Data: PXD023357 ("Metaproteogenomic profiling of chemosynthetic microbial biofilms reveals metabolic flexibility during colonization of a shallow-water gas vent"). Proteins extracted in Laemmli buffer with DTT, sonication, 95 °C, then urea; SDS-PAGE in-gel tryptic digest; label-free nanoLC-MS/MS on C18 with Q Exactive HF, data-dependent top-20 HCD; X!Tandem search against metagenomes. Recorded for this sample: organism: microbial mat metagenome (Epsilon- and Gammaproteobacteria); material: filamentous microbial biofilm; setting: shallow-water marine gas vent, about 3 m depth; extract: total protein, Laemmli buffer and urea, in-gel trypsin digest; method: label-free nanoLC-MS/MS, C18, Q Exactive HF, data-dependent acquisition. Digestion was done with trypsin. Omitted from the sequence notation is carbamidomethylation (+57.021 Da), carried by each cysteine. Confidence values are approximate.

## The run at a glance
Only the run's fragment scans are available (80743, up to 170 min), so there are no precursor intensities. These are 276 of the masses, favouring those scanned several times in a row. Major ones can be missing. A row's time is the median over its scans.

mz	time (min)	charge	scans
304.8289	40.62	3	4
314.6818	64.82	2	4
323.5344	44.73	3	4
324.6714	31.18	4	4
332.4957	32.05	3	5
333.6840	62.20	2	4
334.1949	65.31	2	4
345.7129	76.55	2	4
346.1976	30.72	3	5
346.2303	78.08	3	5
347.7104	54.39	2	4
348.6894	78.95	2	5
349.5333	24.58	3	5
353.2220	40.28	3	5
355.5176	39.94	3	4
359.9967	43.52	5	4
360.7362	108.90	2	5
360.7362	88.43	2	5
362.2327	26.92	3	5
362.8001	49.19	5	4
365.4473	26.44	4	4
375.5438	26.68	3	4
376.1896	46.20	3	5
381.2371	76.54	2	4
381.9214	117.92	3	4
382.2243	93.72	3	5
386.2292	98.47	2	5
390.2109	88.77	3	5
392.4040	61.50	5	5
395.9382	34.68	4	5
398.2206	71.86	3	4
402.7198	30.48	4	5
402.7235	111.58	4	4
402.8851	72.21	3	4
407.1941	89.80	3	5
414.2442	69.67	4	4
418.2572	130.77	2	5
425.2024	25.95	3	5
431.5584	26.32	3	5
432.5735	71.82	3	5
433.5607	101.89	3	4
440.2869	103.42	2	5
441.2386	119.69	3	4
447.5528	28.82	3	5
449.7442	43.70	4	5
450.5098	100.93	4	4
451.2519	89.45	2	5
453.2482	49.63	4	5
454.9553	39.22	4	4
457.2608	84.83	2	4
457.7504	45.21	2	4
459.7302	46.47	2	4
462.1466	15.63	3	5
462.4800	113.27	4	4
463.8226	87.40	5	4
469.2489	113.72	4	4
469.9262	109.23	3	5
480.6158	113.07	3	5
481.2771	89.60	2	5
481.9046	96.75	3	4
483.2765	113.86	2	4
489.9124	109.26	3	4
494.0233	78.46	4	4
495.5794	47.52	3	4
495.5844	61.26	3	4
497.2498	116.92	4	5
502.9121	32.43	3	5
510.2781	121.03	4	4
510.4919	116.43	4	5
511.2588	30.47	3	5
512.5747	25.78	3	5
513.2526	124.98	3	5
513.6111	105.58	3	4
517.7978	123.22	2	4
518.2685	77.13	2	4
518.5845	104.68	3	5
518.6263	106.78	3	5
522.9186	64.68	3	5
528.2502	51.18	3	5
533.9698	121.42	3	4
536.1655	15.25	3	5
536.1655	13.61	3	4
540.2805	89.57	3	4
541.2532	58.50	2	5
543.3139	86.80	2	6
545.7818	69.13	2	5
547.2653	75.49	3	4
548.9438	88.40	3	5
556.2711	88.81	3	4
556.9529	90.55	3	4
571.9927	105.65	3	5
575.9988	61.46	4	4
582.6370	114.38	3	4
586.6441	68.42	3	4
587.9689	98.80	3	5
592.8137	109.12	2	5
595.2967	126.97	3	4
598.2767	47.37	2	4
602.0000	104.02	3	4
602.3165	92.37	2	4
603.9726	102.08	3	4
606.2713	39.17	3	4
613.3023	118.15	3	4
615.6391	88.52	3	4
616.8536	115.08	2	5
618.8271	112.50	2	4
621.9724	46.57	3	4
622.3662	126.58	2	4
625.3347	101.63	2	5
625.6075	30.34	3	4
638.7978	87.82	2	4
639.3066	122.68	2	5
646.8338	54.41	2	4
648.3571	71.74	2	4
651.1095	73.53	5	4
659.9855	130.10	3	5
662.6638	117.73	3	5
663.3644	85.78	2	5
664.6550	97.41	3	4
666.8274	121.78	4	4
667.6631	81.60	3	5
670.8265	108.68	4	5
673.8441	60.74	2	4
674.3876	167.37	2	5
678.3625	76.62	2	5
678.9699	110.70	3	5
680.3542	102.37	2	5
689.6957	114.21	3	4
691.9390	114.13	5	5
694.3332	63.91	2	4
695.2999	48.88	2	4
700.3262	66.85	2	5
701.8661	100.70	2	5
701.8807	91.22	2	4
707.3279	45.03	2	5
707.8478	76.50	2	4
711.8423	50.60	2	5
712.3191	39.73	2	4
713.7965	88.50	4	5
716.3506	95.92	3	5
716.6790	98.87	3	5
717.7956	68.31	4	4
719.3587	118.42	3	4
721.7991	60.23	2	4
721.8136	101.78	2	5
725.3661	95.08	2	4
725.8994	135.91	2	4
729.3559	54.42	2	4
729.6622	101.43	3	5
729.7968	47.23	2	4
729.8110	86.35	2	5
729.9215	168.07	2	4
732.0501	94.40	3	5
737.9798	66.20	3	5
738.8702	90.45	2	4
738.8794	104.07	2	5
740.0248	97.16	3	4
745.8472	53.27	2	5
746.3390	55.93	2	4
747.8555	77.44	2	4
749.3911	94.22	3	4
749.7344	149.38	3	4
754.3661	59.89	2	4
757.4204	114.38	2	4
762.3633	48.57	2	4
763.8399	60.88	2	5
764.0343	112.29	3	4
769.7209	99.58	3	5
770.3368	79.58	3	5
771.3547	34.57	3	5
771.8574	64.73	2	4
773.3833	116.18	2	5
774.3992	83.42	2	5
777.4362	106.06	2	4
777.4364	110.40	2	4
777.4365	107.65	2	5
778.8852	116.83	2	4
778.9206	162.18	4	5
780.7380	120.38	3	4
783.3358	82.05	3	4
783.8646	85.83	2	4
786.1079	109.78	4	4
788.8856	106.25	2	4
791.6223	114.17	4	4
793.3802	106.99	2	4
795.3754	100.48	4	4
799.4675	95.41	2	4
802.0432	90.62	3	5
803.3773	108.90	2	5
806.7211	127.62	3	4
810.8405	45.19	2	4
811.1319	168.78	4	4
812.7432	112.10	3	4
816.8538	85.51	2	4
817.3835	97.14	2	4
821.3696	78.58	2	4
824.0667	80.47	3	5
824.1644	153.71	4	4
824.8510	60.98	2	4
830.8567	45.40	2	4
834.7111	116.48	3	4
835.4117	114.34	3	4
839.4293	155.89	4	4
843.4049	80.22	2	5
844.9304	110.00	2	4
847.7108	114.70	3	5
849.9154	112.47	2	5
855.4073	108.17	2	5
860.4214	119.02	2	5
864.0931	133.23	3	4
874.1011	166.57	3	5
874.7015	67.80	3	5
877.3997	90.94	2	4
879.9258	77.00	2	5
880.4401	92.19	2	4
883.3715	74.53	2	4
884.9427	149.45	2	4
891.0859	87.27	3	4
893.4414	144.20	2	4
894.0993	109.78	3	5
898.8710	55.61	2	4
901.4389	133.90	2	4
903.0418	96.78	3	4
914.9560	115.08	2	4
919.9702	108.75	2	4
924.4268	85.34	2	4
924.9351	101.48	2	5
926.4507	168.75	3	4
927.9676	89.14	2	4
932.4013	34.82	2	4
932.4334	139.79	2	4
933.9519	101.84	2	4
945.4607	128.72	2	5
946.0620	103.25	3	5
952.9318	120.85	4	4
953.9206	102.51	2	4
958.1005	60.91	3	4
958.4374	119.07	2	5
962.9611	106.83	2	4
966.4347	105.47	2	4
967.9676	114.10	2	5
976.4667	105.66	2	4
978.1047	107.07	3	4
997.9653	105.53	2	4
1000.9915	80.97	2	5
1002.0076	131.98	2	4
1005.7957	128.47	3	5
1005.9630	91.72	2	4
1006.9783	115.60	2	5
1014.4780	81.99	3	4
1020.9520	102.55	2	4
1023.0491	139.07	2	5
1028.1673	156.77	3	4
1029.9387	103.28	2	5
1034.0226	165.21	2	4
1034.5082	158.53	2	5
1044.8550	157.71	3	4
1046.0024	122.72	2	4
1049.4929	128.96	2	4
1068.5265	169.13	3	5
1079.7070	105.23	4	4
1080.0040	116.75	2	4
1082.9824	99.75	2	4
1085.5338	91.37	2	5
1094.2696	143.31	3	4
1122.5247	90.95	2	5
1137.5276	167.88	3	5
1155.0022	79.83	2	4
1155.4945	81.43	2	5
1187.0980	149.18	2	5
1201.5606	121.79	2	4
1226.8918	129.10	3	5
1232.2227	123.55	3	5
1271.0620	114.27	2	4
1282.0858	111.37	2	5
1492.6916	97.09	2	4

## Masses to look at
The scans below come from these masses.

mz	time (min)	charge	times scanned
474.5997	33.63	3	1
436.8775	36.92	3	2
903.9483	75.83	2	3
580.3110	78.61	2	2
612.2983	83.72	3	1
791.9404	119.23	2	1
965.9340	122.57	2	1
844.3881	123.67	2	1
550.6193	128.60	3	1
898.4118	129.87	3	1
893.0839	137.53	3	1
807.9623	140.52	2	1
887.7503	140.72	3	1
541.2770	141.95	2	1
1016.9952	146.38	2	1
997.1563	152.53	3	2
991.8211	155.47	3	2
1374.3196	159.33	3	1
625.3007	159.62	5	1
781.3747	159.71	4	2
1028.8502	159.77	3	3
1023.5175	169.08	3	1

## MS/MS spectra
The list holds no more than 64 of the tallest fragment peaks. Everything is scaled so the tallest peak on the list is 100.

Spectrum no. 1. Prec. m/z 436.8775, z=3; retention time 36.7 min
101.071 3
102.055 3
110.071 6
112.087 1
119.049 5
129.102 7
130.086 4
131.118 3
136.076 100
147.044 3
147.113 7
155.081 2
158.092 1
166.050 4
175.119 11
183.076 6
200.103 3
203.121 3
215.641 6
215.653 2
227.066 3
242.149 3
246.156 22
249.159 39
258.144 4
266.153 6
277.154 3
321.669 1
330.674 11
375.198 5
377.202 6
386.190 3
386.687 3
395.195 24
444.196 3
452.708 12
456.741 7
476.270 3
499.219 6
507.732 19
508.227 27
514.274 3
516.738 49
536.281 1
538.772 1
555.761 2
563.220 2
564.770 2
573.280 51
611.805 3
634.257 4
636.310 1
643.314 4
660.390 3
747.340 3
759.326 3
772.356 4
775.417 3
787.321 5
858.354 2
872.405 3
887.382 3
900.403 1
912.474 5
Annotation:
101.07,imm Q
102.06,imm E
112.09,imm R-NH3
136.08,imm Y
158.09,y1-NH3+
175.12,y1+
242.15,int(LQ)
246.16,y2+
249.16,a2+
266.15,y4++
277.15,b2+
321.67,y5-H2O++
330.67,y5++
375.20,y3+
386.19,y6-H2O++
386.69,y6-NH3++
395.20,y6++
444.20,y7-NH3++
452.71,y7++
507.73,y8-H2O++
508.23,y8-NH3++
514.27,y4-NH3+
516.74,y8++
564.77,y9-NH3++
573.28,y9++
643.31,y5-NH3+
772.36,y6-NH3+
887.38,y7-NH3+
Likeliest peptide: YLQDEEREAR
Confidence: 99%

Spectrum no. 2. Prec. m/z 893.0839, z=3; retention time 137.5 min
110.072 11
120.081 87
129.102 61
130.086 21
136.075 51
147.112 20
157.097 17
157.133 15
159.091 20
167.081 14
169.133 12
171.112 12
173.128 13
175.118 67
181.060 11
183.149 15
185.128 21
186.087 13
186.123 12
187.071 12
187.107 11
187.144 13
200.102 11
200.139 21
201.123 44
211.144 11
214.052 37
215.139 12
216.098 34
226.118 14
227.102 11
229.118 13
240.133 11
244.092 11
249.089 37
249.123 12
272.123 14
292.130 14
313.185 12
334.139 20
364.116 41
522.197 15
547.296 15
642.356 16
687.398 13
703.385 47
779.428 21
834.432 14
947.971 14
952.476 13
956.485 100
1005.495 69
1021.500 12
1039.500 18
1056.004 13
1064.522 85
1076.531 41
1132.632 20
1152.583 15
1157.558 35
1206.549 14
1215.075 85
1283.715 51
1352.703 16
Annotation:
120.08,imm F
129.10,int(GV-CO)
157.10,int(GV)
157.13,int(LA-CO)
159.09,imm W
171.11,int(GL)
175.12,y1+
185.13,int(LA)
226.12,int(AGP)
227.10,int(EP)
249.09,b2+
364.12,b3+
547.30,y5+
703.39,y7+
834.43,y8+
947.97,y18-NH3++
956.49,y18++
1005.50,y10+
1056.00,y20-NH3++
1064.52,y20++
1076.53,y11+
1157.56,y21++
1206.55,y22-NH3++
1215.08,y22++
Likeliest peptide: TM[Oxidation]DWSEPRPEWGLAGNMGVFAGPR
Confidence: 90%

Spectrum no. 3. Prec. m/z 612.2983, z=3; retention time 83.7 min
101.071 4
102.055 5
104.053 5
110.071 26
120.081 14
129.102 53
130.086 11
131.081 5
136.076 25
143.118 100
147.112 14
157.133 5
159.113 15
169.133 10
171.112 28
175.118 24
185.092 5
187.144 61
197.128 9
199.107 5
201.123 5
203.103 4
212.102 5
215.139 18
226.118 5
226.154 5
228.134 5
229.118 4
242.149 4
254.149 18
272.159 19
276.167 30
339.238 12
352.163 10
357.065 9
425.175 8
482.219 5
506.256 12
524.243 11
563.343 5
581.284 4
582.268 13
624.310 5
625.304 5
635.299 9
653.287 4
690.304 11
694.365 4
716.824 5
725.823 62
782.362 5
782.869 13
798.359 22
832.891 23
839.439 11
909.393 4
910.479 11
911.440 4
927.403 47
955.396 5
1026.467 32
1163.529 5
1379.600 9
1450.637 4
Annotation:
102.06,imm E
110.07,imm H
136.08,imm Y
143.12,a2+
171.11,b2+
175.12,y1+
187.14,int(IT-CO)
197.13,int(IT-H2O)
201.12,int(VE-CO)
215.14,int(IT)
229.12,int(VE)
254.15,b3-H2O+
272.16,b3+
276.17,y2+
425.18,int(ATS[Formyl]H)
506.26,y4+
582.27,y9++
635.30,y5+
690.30,y11++
716.82,y12-H2O++
725.82,y12++
782.36,y13++
798.36,y6+
832.89,y14++
909.39,y7-H2O+
927.40,y7+
1026.47,y8+
1163.53,y9+
1379.60,y11+
1450.64,y12+
Likeliest peptide: GITIATS[Formyl]HVEYETETR
Confidence: 50%
Other possibilities: GITIAT[Formyl]SHVEYETETR (40%)
Same sequence; the site is what is uncertain.

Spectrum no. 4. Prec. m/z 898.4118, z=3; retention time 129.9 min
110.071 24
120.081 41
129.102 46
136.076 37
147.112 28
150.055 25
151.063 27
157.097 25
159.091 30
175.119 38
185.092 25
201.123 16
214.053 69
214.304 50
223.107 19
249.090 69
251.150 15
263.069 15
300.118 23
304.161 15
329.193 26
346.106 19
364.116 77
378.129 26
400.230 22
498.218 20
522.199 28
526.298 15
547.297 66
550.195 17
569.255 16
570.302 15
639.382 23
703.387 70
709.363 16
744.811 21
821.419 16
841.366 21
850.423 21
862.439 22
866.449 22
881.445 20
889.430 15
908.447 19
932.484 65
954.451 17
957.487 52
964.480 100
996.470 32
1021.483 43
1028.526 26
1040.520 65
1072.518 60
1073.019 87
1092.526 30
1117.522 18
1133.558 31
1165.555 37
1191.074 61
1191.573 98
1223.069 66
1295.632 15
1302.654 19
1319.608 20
Against scan 2, this peptide measures about 15.98 Da heavier. Shared peaks include scan 2's b2+, b3+, y1+, y5+ and y7+. Moved by the same mass, divided by the ion's charge: scan 2's y8+ to 850.42, y10+ to 1021.48, y11+ to 1092.53, y20++ to 1072.52, y21++ to 1165.56.
Annotation:
120.08,imm F
159.09,imm W
175.12,y1+
185.09,b2-CH4SO+
249.09,b2+
300.12,b3-CH4SO+
329.19,y3+
346.11,b3-H2O+
364.12,b3+
400.23,y4+
522.20,a4+
547.30,y5+
550.20,b4+
703.39,y7+
744.81,b12++
850.42,y8+
957.49,y10-CH4SO+
1021.48,y10+
1028.53,y11-CH4SO+
1040.52,y20-CH4SO++
1072.52,y20++
1073.02,y20++ isotope
1092.53,y11+
1133.56,y21-CH4SO++
1165.56,y21++
1191.07,y22-CH4SO++
1191.57,y22-CH4SO++ isotope
1223.07,y22++
Likeliest peptide: TM[Oxidation]DWSEPRPEWGLAGNM[Oxidation]GVFAGPR
Confidence: 98%

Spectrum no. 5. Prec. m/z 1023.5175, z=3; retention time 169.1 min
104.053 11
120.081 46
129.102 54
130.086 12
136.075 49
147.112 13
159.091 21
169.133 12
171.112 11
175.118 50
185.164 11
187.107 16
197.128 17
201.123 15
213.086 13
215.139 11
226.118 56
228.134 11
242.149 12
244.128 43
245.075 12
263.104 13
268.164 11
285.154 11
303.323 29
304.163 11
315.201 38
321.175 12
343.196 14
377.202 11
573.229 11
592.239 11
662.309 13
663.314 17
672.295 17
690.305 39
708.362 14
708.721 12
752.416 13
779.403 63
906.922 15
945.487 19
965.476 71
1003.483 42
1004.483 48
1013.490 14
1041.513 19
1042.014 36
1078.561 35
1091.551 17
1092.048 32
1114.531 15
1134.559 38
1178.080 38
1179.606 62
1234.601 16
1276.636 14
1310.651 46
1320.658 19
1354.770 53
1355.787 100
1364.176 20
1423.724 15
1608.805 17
Annotation:
104.05,imm M
120.08,imm F
159.09,imm W
175.12,y1+
187.11,b2+
197.13,int(TL-H2O)
201.12,int(LS)
215.14,int(TL)
226.12,b3-H2O+
228.13,int(NL)
244.13,b3+
285.15,int(GNL)
315.20,a4+
343.20,b4+
708.36,y5+
779.40,y6+
965.48,y7+
1004.48,y17-NH3++
1041.51,y18++
1042.01,y18++ isotope
1078.56,y8+
1114.53,b13-NH3+
1134.56,y20++
1178.08,y21++
1179.61,y9+
1234.60,y22++
1310.65,y10+
1423.72,y11+
1608.81,y13+
Likeliest peptide: VSGVSGNLSSVGSDTLANLMTLWAEEFKR
Confidence: 99%

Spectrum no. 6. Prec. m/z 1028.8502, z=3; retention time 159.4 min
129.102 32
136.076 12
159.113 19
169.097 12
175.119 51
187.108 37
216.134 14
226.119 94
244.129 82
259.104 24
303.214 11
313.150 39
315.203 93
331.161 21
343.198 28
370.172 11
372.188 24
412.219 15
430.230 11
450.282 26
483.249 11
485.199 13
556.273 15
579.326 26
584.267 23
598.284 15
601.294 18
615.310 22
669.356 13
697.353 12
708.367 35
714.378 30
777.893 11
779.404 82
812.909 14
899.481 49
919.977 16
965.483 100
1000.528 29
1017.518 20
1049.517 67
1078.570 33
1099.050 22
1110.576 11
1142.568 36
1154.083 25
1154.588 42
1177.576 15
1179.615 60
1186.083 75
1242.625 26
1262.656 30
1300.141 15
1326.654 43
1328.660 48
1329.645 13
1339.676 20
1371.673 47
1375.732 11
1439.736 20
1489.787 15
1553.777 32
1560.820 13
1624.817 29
Compared with scan 5, the neutral mass is about 16.00 Da heavier. Shared peaks include scan 5's b3+, b4+, y1+, y5+, y6+, y7+, y8+ and y9+. Shifted by that mass, divided by the ion's charge: scan 5's y10+ to 1326.65, y11+ to 1439.74, y13+ to 1624.82, y18++ to 1049.52, y20++ to 1142.57.
Annotation:
159.11,a2+
169.10,b2-H2O+
175.12,y1+
187.11,b2+
216.13,a3+
226.12,b3-H2O+
244.13,b3+
259.10,int(SGN)
303.21,y2+
315.20,a4+
331.16,int(SGVS)
343.20,b4+
372.19,int(SGNL)
412.22,b5-H2O+
430.23,b5+
450.28,y3+
483.25,y7++
579.33,y4+
584.27,b7-NH3+
601.29,b7+
697.35,b8-NH3+
708.37,y5+
714.38,b8+
779.40,y6+
812.91,y13++
919.98,y15++
965.48,y7+
1017.52,y18-CH4SO++
1049.52,y18++
1078.57,y8+
1099.05,y19++
1110.58,y20-CH4SO++
1142.57,y20++
1154.08,y21-CH4SO++
1154.59,y21-CH4SO++ isotope
1177.58,y21-NH3++
1179.62,y9+
1186.08,y21++
1242.63,y22++
1262.66,y10-CH4SO+
1326.65,y10+
1339.68,y25-CH4SO++
1371.67,y25++
1375.73,y11-CH4SO+
1439.74,y11+
1489.79,y12-CH4SO+
1553.78,y12+
1560.82,y13-CH4SO+
1624.82,y13+
Likeliest peptide: VSGVSGNLSSVGSDTLANLM[Oxidation]TLWAEEFKR
Confidence: 99%

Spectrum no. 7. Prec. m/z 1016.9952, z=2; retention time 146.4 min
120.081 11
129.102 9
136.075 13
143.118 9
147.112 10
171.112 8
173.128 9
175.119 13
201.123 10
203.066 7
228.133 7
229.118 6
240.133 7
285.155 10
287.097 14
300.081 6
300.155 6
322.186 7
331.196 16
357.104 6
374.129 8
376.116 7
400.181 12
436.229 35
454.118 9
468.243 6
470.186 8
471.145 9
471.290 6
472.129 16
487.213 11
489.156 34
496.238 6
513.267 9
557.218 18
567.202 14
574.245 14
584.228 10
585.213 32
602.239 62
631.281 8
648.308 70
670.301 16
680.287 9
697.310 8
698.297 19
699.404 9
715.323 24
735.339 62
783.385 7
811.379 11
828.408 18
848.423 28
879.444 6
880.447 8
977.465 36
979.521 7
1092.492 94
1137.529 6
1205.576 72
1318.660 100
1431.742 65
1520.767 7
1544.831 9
Annotation:
120.08,imm F
173.13,int(LS-CO)
175.12,y1+
201.12,int(LS)
203.07,b2+
228.13,int(NI)
229.12,int(ID)
285.16,int(GNI)
287.10,int(N[Deamidated]GN)
300.08,b3-H2O+
322.19,y2+
357.10,b4-H2O+
374.13,int(SN[Deamidated]GN)
400.18,int(N[Deamidated]GNI)
436.23,y3+
471.15,b5-H2O+
472.13,b5-NH3+
489.16,b5+
574.25,a6+
584.23,b6-H2O+
585.21,b6-NH3+
602.24,b6+
631.28,y5-NH3+
648.31,y5+
697.31,b7-H2O+
698.30,b7-NH3+
715.32,b7+
735.34,y6+
811.38,b8-NH3+
828.41,b8+
848.42,y7+
977.47,y8+
1092.49,y9+
1205.58,y10+
1318.66,y11+
1431.74,y12+
1544.83,y13+
Likeliest peptide: DSN[Deamidated]GNIILIDELSPDNFR
Confidence: 90%
Other possibilities: DSNGN[Deamidated]IILIDELSPDNFR (5%)
Same sequence; the site is what is uncertain.

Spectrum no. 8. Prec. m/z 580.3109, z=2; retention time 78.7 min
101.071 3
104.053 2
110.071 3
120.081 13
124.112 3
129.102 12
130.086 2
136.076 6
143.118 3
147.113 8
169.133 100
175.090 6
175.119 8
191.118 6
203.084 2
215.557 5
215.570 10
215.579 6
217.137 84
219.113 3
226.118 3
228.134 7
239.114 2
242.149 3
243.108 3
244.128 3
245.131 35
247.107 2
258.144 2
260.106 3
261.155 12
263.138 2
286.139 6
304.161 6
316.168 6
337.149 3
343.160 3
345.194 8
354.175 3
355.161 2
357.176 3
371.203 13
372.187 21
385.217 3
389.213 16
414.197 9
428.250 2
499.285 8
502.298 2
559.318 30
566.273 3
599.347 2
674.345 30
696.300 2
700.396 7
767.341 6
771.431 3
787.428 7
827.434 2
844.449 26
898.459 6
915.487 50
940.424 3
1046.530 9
Annotation:
101.07,imm Q
104.05,imm M
129.10,y1-H2O+
130.09,y1-NH3+
147.11,y1+
175.09,int(MA-CO)
203.08,int(MA)
217.14,a2+
242.15,int(IQ)
243.11,int(QN)
244.13,y2-NH3+
245.13,b2+
260.11,int(MAG)
261.16,y2+
286.14,int(GLD)
316.17,b3+
343.16,int(GLDG)
357.18,int(AGLD)
371.20,y3-H2O+
372.19,y3-NH3+
385.22,y7-H2O++
389.21,y3+
414.20,int(DGIQ)
502.30,y4+
559.32,y5+
674.35,y6+
787.43,y7+
844.45,y8+
898.46,y9-NH3+
915.49,y9+
1046.53,y10+
Likeliest peptide: LMAGLDGIQNK
Confidence: 99%

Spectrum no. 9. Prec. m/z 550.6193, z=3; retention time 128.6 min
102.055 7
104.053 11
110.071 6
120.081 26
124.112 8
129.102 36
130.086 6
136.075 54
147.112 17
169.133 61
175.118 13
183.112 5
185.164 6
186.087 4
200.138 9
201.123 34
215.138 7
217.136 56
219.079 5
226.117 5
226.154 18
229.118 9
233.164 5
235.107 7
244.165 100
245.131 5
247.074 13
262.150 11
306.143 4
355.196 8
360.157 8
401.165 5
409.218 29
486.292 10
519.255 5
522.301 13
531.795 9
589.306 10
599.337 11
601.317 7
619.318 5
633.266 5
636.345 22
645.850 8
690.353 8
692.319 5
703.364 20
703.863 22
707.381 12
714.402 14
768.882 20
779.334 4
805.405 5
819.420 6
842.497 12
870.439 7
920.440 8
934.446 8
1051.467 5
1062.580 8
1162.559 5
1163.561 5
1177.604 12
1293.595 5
Annotation:
102.06,imm E
104.05,imm M
129.10,y1-H2O+
130.09,y1-NH3+
136.08,imm Y
147.11,y1+
201.12,int(DI-CO)
217.14,a2+
219.08,int(MD-CO)
226.15,y2-H2O+
229.12,int(DI)
244.17,y2+
245.13,b2+
247.07,int(MD)
355.20,y3-H2O+
360.16,b3+
401.17,int(DIDG)
486.29,y4+
531.80,y9++
589.31,y10++
601.32,y5+
645.85,y11++
703.36,y12++
703.86,y12++ isotope
714.40,y6+
768.88,y13++
842.50,y7+
1062.58,y9+
1177.60,y10+
Likeliest peptide: IMDIDGYKLDLEPK
Confidence: 99%

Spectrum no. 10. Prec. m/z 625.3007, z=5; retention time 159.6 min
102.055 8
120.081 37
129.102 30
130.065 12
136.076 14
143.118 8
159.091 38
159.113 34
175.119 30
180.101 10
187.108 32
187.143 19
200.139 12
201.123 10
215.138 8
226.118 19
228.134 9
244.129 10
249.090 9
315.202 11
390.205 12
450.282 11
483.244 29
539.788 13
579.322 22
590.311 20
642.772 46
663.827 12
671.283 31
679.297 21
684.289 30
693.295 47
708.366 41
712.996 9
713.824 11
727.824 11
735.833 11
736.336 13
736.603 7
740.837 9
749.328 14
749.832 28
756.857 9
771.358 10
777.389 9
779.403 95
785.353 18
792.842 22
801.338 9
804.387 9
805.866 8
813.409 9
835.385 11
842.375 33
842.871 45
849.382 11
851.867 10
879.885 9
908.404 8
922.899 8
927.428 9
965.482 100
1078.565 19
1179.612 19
Annotation:
102.06,imm E
120.08,imm F
159.09,imm W
159.11,a2+
175.12,y1+
187.11,b2+
187.14,int(TL-CO)
200.14,int(NL-CO)
201.12,int(LS)
215.14,int(TL)
226.12,b3-H2O+
228.13,int(NL)
244.13,b3+
249.09,int(M[Oxidation]T)
390.21,y6++
450.28,y3+
483.24,y7++
539.79,y8++
579.32,y4+
590.31,y9++
663.83,y10++
708.37,y5+
777.39,y12++
779.40,y6+
927.43,y25+++
965.48,y7+
1078.57,y8+
1179.61,y9+
Likeliest peptide: VSGVSGNLSSVGSDTLANLM[Oxidation]TLWAEEFKR, carrying a calcium ion in place of two protons (+37.947 Da) at an undetermined site
Confidence: 40%

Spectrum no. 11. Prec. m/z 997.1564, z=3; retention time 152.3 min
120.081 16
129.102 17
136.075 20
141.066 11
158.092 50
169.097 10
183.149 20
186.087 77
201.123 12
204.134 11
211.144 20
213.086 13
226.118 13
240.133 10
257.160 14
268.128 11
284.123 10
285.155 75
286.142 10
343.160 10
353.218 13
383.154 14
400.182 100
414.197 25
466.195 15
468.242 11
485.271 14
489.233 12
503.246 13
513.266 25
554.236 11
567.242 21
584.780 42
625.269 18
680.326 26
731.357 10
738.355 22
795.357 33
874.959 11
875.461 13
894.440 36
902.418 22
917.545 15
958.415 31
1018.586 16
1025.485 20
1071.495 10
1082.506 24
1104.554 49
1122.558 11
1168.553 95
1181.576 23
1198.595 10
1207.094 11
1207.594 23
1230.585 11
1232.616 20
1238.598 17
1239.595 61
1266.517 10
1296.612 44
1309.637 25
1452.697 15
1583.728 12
Annotation:
120.08,imm F
129.10,y1-H2O+
136.08,imm Y
158.09,a2+
169.10,int(AP)
183.15,int(IP-CO)
186.09,b2+
204.13,y2+
211.14,int(IP)
226.12,int(GAP)
257.16,a3+
268.13,b3-NH3+
284.12,y5++
285.16,b3+
383.15,b4-NH3+
400.18,b4+
466.20,y4+
485.27,a5+
489.23,int(PLYD)
503.25,y5-CH4SO+
513.27,b5+
554.24,int(PGFDH)
567.24,y5+
584.78,y10++
625.27,int(PGFDHA)
680.33,y6+
731.36,y7-CH4SO+
795.36,y7+
958.42,y8+
1071.50,y9+
1104.55,y10-CH4SO+
1168.55,y10+
1230.59,y24-NH3++
1232.62,y12-CH4SO+
1239.60,y11+
1296.61,y12+
1452.70,y14+
1583.73,y15+
Likeliest peptide: NAVDIPGFDHALGVMGVGAPLYDLTM[Oxidation]DGK
Confidence: 99%

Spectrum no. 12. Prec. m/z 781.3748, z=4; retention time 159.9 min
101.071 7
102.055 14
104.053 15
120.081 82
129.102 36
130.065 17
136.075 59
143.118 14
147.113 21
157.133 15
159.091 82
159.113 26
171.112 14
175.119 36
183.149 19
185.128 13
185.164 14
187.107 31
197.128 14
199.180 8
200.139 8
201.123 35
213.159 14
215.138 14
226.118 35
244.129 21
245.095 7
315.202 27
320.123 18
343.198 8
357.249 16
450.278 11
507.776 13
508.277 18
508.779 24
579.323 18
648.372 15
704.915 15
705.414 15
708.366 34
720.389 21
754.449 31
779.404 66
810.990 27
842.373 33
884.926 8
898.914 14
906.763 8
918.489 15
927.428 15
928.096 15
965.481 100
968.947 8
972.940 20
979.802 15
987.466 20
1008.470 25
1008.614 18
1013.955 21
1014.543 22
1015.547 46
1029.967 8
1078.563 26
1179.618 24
Annotation:
102.06,imm E
104.05,imm M
120.08,imm F
157.13,int(LA-CO)
159.09,imm W
159.11,a2+
175.12,y1+
185.13,int(LA)
187.11,b2+
197.13,int(TL-H2O)
201.12,int(LS)
215.14,int(TL)
226.12,b3-H2O+
244.13,b3+
315.20,a4+
343.20,b4+
450.28,y3+
579.32,y4+
708.37,y5+
779.40,y6+
927.43,y25+++
965.48,y7+
1008.47,y28+++
1078.56,y8+
1179.62,y9+
Likeliest peptide: VSGVSGNLSSVGSDTLANLM[Oxidation]TLWAEEFKR, carrying a calcium ion in place of two protons (+37.947 Da) at an undetermined site
Confidence: 40%

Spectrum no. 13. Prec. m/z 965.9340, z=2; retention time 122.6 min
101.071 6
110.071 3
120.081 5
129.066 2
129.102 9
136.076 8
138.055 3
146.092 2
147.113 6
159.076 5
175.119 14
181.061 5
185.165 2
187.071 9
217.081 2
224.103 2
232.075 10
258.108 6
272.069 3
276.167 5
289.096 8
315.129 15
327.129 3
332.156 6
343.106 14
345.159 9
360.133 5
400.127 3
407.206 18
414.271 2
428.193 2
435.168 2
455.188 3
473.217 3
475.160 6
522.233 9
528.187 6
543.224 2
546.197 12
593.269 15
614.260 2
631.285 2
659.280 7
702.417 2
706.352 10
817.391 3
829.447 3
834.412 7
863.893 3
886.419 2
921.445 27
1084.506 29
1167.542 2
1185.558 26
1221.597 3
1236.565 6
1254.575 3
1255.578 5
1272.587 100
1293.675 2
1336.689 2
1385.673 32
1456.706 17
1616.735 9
Annotation:
101.07,imm Q
136.08,imm Y
159.08,a2+
175.12,y1+
187.07,b2+
232.08,int(CA)
258.11,int(EQ)
276.17,y2+
289.10,int(QC)
315.13,b3+
345.16,int(CAI)
360.13,int(QCA)
407.21,y3+
473.22,int(QCAI)
475.16,b4+
522.23,y4+
528.19,b5-H2O+
546.20,b5+
593.27,y5+
631.29,a6+
659.28,b6+
706.35,y6+
817.39,y7-NH3+
834.41,y7+
863.89,y15-H2O++
921.45,y8+
1084.51,y9+
1167.54,y10-H2O+
1185.56,y10+
1254.58,y11-H2O+
1272.59,y11+
1385.67,y12+
1456.71,y13+
1616.74,y14+
Likeliest peptide: GEQCAISTYSQLADMTR
Confidence: 99%

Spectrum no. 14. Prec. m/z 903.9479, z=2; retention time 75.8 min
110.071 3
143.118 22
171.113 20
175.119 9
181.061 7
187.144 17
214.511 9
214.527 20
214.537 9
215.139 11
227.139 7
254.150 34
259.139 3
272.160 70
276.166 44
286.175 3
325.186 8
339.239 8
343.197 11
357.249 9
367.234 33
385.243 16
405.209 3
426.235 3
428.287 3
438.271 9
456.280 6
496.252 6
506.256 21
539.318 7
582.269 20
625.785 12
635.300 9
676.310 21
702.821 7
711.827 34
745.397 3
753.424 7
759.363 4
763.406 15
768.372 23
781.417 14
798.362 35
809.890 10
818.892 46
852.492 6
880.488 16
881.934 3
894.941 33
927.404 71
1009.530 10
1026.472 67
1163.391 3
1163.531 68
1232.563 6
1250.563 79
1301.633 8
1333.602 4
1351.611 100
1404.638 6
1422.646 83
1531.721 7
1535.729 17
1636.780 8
Annotation:
110.07,imm H
143.12,a2+
171.11,b2+
175.12,y1+
187.14,int(IT-CO)
215.14,int(IT)
254.15,b3-H2O+
259.14,y2-NH3+
272.16,b3+
276.17,y2+
286.18,int(TIA)
357.25,a4+
367.23,b4-H2O+
385.24,b4+
405.21,y3+
428.29,a5+
438.27,b5-H2O+
456.28,b5+
506.26,y4+
539.32,b6-H2O+
582.27,y9++
625.79,y10++
635.30,y5+
676.31,y11++
702.82,y12-H2O++
711.83,y12++
753.42,a8+
759.36,y13-H2O++
763.41,b8-H2O+
768.37,y13++
781.42,b8+
798.36,y6+
809.89,y14-H2O++
818.89,y14++
852.49,a9+
880.49,b9+
894.94,precursor-H2O++
927.40,y7+
1009.53,b10+
1026.47,y8+
1163.53,y9+
1232.56,y10-H2O+
1250.56,y10+
1301.63,b12+
1333.60,y11-H2O+
1351.61,y11+
1404.64,y12-H2O+
1422.65,y12+
1531.72,b14+
1535.73,y13+
1636.78,y14+
Likeliest peptide: GITIATSHVEYETETR
Confidence: 99%

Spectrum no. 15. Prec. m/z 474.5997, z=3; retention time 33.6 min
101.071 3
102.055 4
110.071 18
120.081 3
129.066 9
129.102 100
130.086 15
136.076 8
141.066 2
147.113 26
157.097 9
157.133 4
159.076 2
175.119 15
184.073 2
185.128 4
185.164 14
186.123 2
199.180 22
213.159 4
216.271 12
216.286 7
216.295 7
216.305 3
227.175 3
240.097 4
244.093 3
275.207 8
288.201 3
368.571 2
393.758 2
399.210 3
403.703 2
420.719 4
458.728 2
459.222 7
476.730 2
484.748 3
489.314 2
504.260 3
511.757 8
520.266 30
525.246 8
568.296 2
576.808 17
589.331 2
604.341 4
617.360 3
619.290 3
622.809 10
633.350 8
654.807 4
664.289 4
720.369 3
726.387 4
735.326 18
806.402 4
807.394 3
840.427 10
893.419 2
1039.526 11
Annotation:
101.07,imm Q
102.06,imm E
110.07,imm H
129.10,a2+
130.09,y1-NH3+
147.11,y1+
157.10,b2+
157.13,int(IA-CO)
185.13,int(IA)
185.16,int(VI-CO)
199.18,int(II-CO)
213.16,int(VI)
227.18,int(II)
244.09,int(NE)
275.21,y2+
420.72,y7++
484.75,y8++
511.76,y9-NH3++
520.27,y9++
568.30,y10-NH3++
576.81,y10++
589.33,y5+
633.35,y11++
726.39,y6+
840.43,y7+
1039.53,y9+
Likeliest peptide: GVIIAQNHNEAKK
Confidence: 99%

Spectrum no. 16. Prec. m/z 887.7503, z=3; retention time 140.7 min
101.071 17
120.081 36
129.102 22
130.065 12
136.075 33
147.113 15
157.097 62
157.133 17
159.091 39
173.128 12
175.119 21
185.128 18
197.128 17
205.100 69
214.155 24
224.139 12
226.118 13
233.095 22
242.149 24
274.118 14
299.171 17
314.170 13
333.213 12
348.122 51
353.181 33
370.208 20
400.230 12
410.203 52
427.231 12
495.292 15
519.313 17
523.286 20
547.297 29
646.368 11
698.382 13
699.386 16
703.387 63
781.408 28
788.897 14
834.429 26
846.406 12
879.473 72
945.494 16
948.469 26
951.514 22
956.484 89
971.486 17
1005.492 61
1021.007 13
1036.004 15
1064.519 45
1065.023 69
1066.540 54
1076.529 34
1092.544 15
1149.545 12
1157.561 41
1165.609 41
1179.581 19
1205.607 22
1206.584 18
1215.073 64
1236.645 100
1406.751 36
Against scan 2, this peptide measures about 16.00 Da lighter. Shared peaks include scan 2's y7+, y8+, y10+, y11+, y18++, y20++, y21++ and y22++. Moved by the same mass: that scan's b2+ to 233.10, b3+ to 348.12.
Annotation:
120.08,imm F
129.10,int(GV-CO)
157.10,int(GV)
157.13,int(LA-CO)
159.09,imm W
175.12,y1+
185.13,int(LA)
205.10,a2+
226.12,int(AGP)
233.10,b2+
274.12,int(WS)
299.17,int(GLAG)
348.12,b3+
400.23,y4+
547.30,y5+
646.37,y6+
703.39,y7+
834.43,y8+
948.47,y9+
956.48,y18++
1005.49,y10+
1021.01,y19++
1064.52,y20++
1065.02,y20++ isotope
1076.53,y11+
1157.56,y21++
1215.07,y22++
Likeliest peptide: TMDWSEPRPEWGLAGNMGVFAGPR
Confidence: 99%
Probable second peptide in the scan: QLQGIAVDAVFDSVSVK (2+), giving y1+ 147.11, b2+ 242.15, y3+ 333.21, b3+ 370.21, b4+ 427.23, y5+ 519.31, y7+ 781.41, y9+ 951.51, y10+ 1066.54, y11+ 1165.61, y12+ 1236.65, y14+ 1406.75

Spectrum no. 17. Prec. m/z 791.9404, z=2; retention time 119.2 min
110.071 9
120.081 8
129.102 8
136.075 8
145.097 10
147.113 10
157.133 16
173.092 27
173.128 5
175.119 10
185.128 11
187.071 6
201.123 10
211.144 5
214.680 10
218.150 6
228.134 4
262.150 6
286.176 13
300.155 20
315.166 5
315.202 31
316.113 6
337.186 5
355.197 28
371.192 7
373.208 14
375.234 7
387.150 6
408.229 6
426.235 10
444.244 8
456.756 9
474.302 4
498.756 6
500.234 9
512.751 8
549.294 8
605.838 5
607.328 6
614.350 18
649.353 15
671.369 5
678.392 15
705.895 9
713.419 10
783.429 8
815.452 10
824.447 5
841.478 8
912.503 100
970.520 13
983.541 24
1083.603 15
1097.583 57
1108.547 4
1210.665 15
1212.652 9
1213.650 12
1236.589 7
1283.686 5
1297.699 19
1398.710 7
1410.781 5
Annotation:
110.07,imm H
120.08,imm F
145.10,a2+
157.13,int(AL-CO)
173.09,b2+
173.13,int(LS-CO)
175.12,y1+
185.13,int(AL)
201.12,int(LS)
228.13,int(IN)
262.15,y2+
286.18,b3+
315.17,int(SIN)
355.20,b4-H2O+
373.21,b4+
375.23,y3+
408.23,y7++
444.24,b9-H2O++
456.76,y8++
474.30,y4+
549.29,y10++
605.84,y11++
649.35,y12++
671.37,b7+
678.39,y6+
705.90,y13++
783.43,precursor-NH3++
815.45,y7+
912.50,y8+
983.54,y9+
1097.58,y10+
1210.67,y11+
1297.70,y12+
1410.78,y13+
Likeliest peptide: TALSINAPHGFVLSR
Confidence: 99%

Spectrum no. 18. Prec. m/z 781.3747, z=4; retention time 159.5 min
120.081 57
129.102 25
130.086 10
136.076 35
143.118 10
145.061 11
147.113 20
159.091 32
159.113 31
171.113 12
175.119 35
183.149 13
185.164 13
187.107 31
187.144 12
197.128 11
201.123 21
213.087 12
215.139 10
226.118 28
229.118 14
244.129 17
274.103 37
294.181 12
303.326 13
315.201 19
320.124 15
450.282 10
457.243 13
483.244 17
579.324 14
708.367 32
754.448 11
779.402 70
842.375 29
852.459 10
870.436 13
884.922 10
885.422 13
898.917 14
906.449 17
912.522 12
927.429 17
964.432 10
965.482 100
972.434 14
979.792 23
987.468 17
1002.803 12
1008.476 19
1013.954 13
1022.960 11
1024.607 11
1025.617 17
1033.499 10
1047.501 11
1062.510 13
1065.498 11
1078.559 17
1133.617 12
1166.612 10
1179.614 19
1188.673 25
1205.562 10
Annotation:
120.08,imm F
145.06,int(SG)
159.09,imm W
159.11,a2+
175.12,y1+
187.11,b2+
187.14,int(TL-CO)
197.13,int(TL-H2O)
201.12,int(LS)
215.14,int(TL)
226.12,b3-H2O+
244.13,b3+
450.28,y3+
483.24,y7++
579.32,y4+
708.37,y5+
779.40,y6+
870.44,b10-H2O+
927.43,y25+++
965.48,y7+
1008.48,y28+++
1078.56,y8+
1179.61,y9+
Likeliest peptide: VSGVSGNLSSVGSDTLANLM[Oxidation]TLWAEEFKR with a calcium ion in place of two protons (+37.947 Da) (unlocalised)
Confidence: 40%

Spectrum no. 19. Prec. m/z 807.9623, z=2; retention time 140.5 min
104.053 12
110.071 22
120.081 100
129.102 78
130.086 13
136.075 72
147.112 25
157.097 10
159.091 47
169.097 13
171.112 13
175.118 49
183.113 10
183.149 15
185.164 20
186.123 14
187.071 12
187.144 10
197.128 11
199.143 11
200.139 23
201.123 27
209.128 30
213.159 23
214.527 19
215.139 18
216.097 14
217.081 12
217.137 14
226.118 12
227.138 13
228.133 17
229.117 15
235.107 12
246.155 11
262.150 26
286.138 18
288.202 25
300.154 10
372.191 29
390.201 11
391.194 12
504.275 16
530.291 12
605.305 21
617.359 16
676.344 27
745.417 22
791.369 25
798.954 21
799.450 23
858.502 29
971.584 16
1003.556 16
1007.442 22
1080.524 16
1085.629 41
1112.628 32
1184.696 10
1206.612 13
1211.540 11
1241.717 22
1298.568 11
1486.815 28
Annotation:
169.10,b2-NH3+
175.12,y1+
186.12,b2+
262.15,y2+
391.19,y3+
504.28,y4+
530.29,b6+
617.36,y5+
745.42,y6+
798.95,precursor-H2O++
799.45,precursor-NH3++
858.50,y7+
971.58,y8+
1085.63,y9+
1184.70,y10+
1241.72,y11+
1486.82,y14+
Likeliest peptide: KGSTGVNLLQLLESR
Confidence: 99%

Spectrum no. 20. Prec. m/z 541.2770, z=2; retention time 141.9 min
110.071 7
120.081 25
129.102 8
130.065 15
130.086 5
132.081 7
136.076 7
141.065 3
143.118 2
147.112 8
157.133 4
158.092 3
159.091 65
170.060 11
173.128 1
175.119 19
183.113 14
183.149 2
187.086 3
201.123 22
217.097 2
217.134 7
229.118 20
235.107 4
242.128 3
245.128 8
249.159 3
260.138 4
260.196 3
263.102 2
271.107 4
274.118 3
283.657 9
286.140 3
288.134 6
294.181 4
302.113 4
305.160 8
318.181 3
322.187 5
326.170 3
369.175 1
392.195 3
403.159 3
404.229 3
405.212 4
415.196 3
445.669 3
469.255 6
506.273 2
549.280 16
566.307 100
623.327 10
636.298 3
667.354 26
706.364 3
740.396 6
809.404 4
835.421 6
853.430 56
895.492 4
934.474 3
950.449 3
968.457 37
Annotation:
120.08,imm F
158.09,y1-NH3+
159.09,imm W
175.12,y1+
201.12,a2+
217.13,int(PF-CO)
229.12,b2+
245.13,int(PF)
260.14,int(WT-CO)
274.12,int(DW-CO)
283.66,y4++
288.13,int(WT)
302.11,int(DW)
305.16,y2-NH3+
322.19,y2+
392.20,int(PFF)
403.16,int(DWT)
415.20,b3+
469.26,y3+
549.28,y4-NH3+
566.31,y4+
667.35,y5+
835.42,y6-H2O+
853.43,y6+
950.45,y7-H2O+
968.46,y7+
Likeliest peptide: IDWTPFFR
Confidence: 99%

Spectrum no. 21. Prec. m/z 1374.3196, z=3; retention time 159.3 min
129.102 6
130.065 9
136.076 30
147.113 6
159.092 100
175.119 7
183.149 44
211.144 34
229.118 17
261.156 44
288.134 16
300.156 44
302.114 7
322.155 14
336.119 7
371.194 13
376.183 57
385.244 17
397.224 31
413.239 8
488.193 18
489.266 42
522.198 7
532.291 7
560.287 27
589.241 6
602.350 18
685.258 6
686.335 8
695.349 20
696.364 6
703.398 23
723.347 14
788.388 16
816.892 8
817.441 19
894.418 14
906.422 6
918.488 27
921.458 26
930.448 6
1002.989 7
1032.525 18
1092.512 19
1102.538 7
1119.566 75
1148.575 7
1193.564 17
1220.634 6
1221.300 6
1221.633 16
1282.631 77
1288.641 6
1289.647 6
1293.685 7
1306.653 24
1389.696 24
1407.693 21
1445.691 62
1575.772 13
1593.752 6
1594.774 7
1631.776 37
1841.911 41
Annotation:
129.10,y1-H2O+
136.08,imm Y
147.11,y1+
159.09,imm W
183.15,int(PI-CO)
211.14,int(PI)
229.12,b2+
261.16,y3+
288.13,int(TW)
300.16,b3+
302.11,int(WD)
336.12,int(DYG)
371.19,int(DAIA)
376.18,y4+
385.24,a4+
397.22,int(PIW)
413.24,b4+
488.19,int(WWD)
489.27,y5+
522.20,int(WDYG)
560.29,y11++
589.24,int(TWWD)
602.35,y6+
686.34,b7+
695.35,b13-H2O++
703.40,y7+
723.35,y13++
788.39,b14-H2O++
817.44,y8+
918.49,y9+
921.46,y16++
1002.99,y17++
1032.53,y10+
1092.51,b10+
1102.54,y11-NH3+
1119.57,y11+
1193.56,b11+
1282.63,y12+
1288.64,b12-H2O+
1289.65,b12-H2O+ isotope
1306.65,b12+
1389.70,b13-H2O+
1407.69,b13+
1445.69,y13+
1575.77,b14-H2O+
1631.78,y14+
1841.91,y16+
Likeliest peptide: LDAIASN[Deamidated]KDYTLTWWDYGYPIWYYSNTNTLIDGGK isolated at M+2
Confidence: 90%

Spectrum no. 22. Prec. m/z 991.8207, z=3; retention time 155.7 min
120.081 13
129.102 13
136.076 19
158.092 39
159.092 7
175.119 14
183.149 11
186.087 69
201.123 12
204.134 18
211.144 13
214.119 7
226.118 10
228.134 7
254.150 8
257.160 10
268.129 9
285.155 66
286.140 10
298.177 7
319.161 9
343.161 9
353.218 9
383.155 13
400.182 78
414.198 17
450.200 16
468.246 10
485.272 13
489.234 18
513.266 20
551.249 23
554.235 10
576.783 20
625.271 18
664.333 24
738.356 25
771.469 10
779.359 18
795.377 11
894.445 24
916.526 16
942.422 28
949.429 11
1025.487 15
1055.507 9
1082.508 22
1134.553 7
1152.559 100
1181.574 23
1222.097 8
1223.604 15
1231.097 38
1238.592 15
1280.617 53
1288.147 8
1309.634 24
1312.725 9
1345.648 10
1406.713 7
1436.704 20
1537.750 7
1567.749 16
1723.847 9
Compared with scan 11, this peptide measures about 16.01 Da lighter. The peaks in common include that scan's b2+, b3+, b4+, b5+ and y2+. Shifted by that mass: that scan's y6+ to 664.33, y7+ to 779.36, y8+ to 942.42, y9+ to 1055.51, y10+ to 1152.56.
Annotation:
120.08,imm F
129.10,y1-H2O+
136.08,imm Y
158.09,a2+
183.15,int(IP-CO)
186.09,b2+
204.13,y2+
211.14,int(IP)
214.12,int(GVG)
226.12,int(GAP)
228.13,int(VGA)
257.16,a3+
268.13,b3-NH3+
285.16,b3+
286.14,int(AVD)
319.16,y3+
383.16,b4-NH3+
400.18,b4+
450.20,y4+
485.27,a5+
489.23,int(PLYD)
513.27,b5+
551.25,y5+
554.24,int(PGFDH)
576.78,y10++
625.27,int(PGFDHA)
664.33,y6+
779.36,y7+
942.42,y8+
1055.51,y9+
1134.55,y10-H2O+
1152.56,y10+
1222.10,y24-H2O++
1223.60,y11+
1231.10,y24++
1280.62,y12+
1406.71,b14+
1436.70,y14+
1537.75,b15+
1567.75,y15+
1723.85,y17+
Likeliest peptide: NAVDIPGFDHALGVMGVGAPLYDLTMDGK
Confidence: 99%

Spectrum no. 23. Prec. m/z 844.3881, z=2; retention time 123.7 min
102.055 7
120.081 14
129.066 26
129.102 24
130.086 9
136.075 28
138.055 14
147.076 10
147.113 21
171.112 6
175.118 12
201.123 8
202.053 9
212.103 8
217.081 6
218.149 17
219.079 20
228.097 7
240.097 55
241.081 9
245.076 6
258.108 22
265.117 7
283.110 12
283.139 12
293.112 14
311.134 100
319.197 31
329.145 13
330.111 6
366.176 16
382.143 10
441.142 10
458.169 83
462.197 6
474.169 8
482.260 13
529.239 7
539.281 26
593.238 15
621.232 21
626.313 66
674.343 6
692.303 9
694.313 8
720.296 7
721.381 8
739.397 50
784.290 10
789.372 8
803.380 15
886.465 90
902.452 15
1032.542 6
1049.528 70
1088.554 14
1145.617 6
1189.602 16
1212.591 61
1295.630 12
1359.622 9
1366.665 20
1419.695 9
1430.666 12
Annotation:
102.06,a1+
120.08,imm F
129.10,y1-H2O+
130.09,y1-NH3+
136.08,imm Y
147.11,y1+
201.12,y2-NH3+
218.15,y2+
219.08,int(AM[Oxidation])
240.10,b2-H2O+
241.08,b2-NH3+
258.11,b2+
265.12,int(YT)
311.13,b3-H2O+
319.20,y3+
329.15,b3+
382.14,int(AM[Oxidation]Y)
458.17,b4-H2O+
474.17,int(M[Oxidation]YY)
482.26,y4+
539.28,y5+
621.23,b5-H2O+
626.31,y6+
721.38,y7-H2O+
739.40,y7+
784.29,b6-H2O+
886.47,y8+
1049.53,y9+
1212.59,y10+
1295.63,y11-CH4SO+
1359.62,y11+
1366.67,y12-CH4SO+
1430.67,y12+
Likeliest peptide: EQAM[Oxidation]YYFLSGYTAK
Confidence: 99%

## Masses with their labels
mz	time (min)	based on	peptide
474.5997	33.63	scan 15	GVIIAQNHNEAKK
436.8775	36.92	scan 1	YLQDEEREAR
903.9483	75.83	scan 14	GITIATSHVEYETETR
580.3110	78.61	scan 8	LMAGLDGIQNK
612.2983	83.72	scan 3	GITIATS[Formyl]HVEYETETR (site uncertain)
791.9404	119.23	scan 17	TALSINAPHGFVLSR
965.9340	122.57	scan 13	GEQCAISTYSQLADMTR
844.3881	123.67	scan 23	EQAM[Oxidation]YYFLSGYTAK
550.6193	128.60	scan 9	IMDIDGYKLDLEPK
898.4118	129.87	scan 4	TM[Oxidation]DWSEPRPEWGLAGNM[Oxidation]GVFAGPR
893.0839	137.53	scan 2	TM[Oxidation]DWSEPRPEWGLAGNMGVFAGPR
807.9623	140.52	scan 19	KGSTGVNLLQLLESR
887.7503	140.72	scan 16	TMDWSEPRPEWGLAGNMGVFAGPR
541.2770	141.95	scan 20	IDWTPFFR
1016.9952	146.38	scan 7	DSN[Deamidated]GNIILIDELSPDNFR (site uncertain)
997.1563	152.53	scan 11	NAVDIPGFDHALGVMGVGAPLYDLTM[Oxidation]DGK
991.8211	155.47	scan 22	NAVDIPGFDHALGVMGVGAPLYDLTMDGK
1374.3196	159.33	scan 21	LDAIASN[Deamidated]KDYTLTWWDYGYPIWYYSNTNTLIDGGK isolated at M+2
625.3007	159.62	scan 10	VSGVSGNLSSVGSDTLANLM[Oxidation]TLWAEEFKR with a calcium ion in place of two protons (+37.947 Da) (unlocalised) (only a guess)
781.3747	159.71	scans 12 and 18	VSGVSGNLSSVGSDTLANLM[Oxidation]TLWAEEFKR + a calcium ion in place of two protons (+37.947 Da) (site open) (only a guess)
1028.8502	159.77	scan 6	VSGVSGNLSSVGSDTLANLM[Oxidation]TLWAEEFKR
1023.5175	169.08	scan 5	VSGVSGNLSSVGSDTLANLMTLWAEEFKR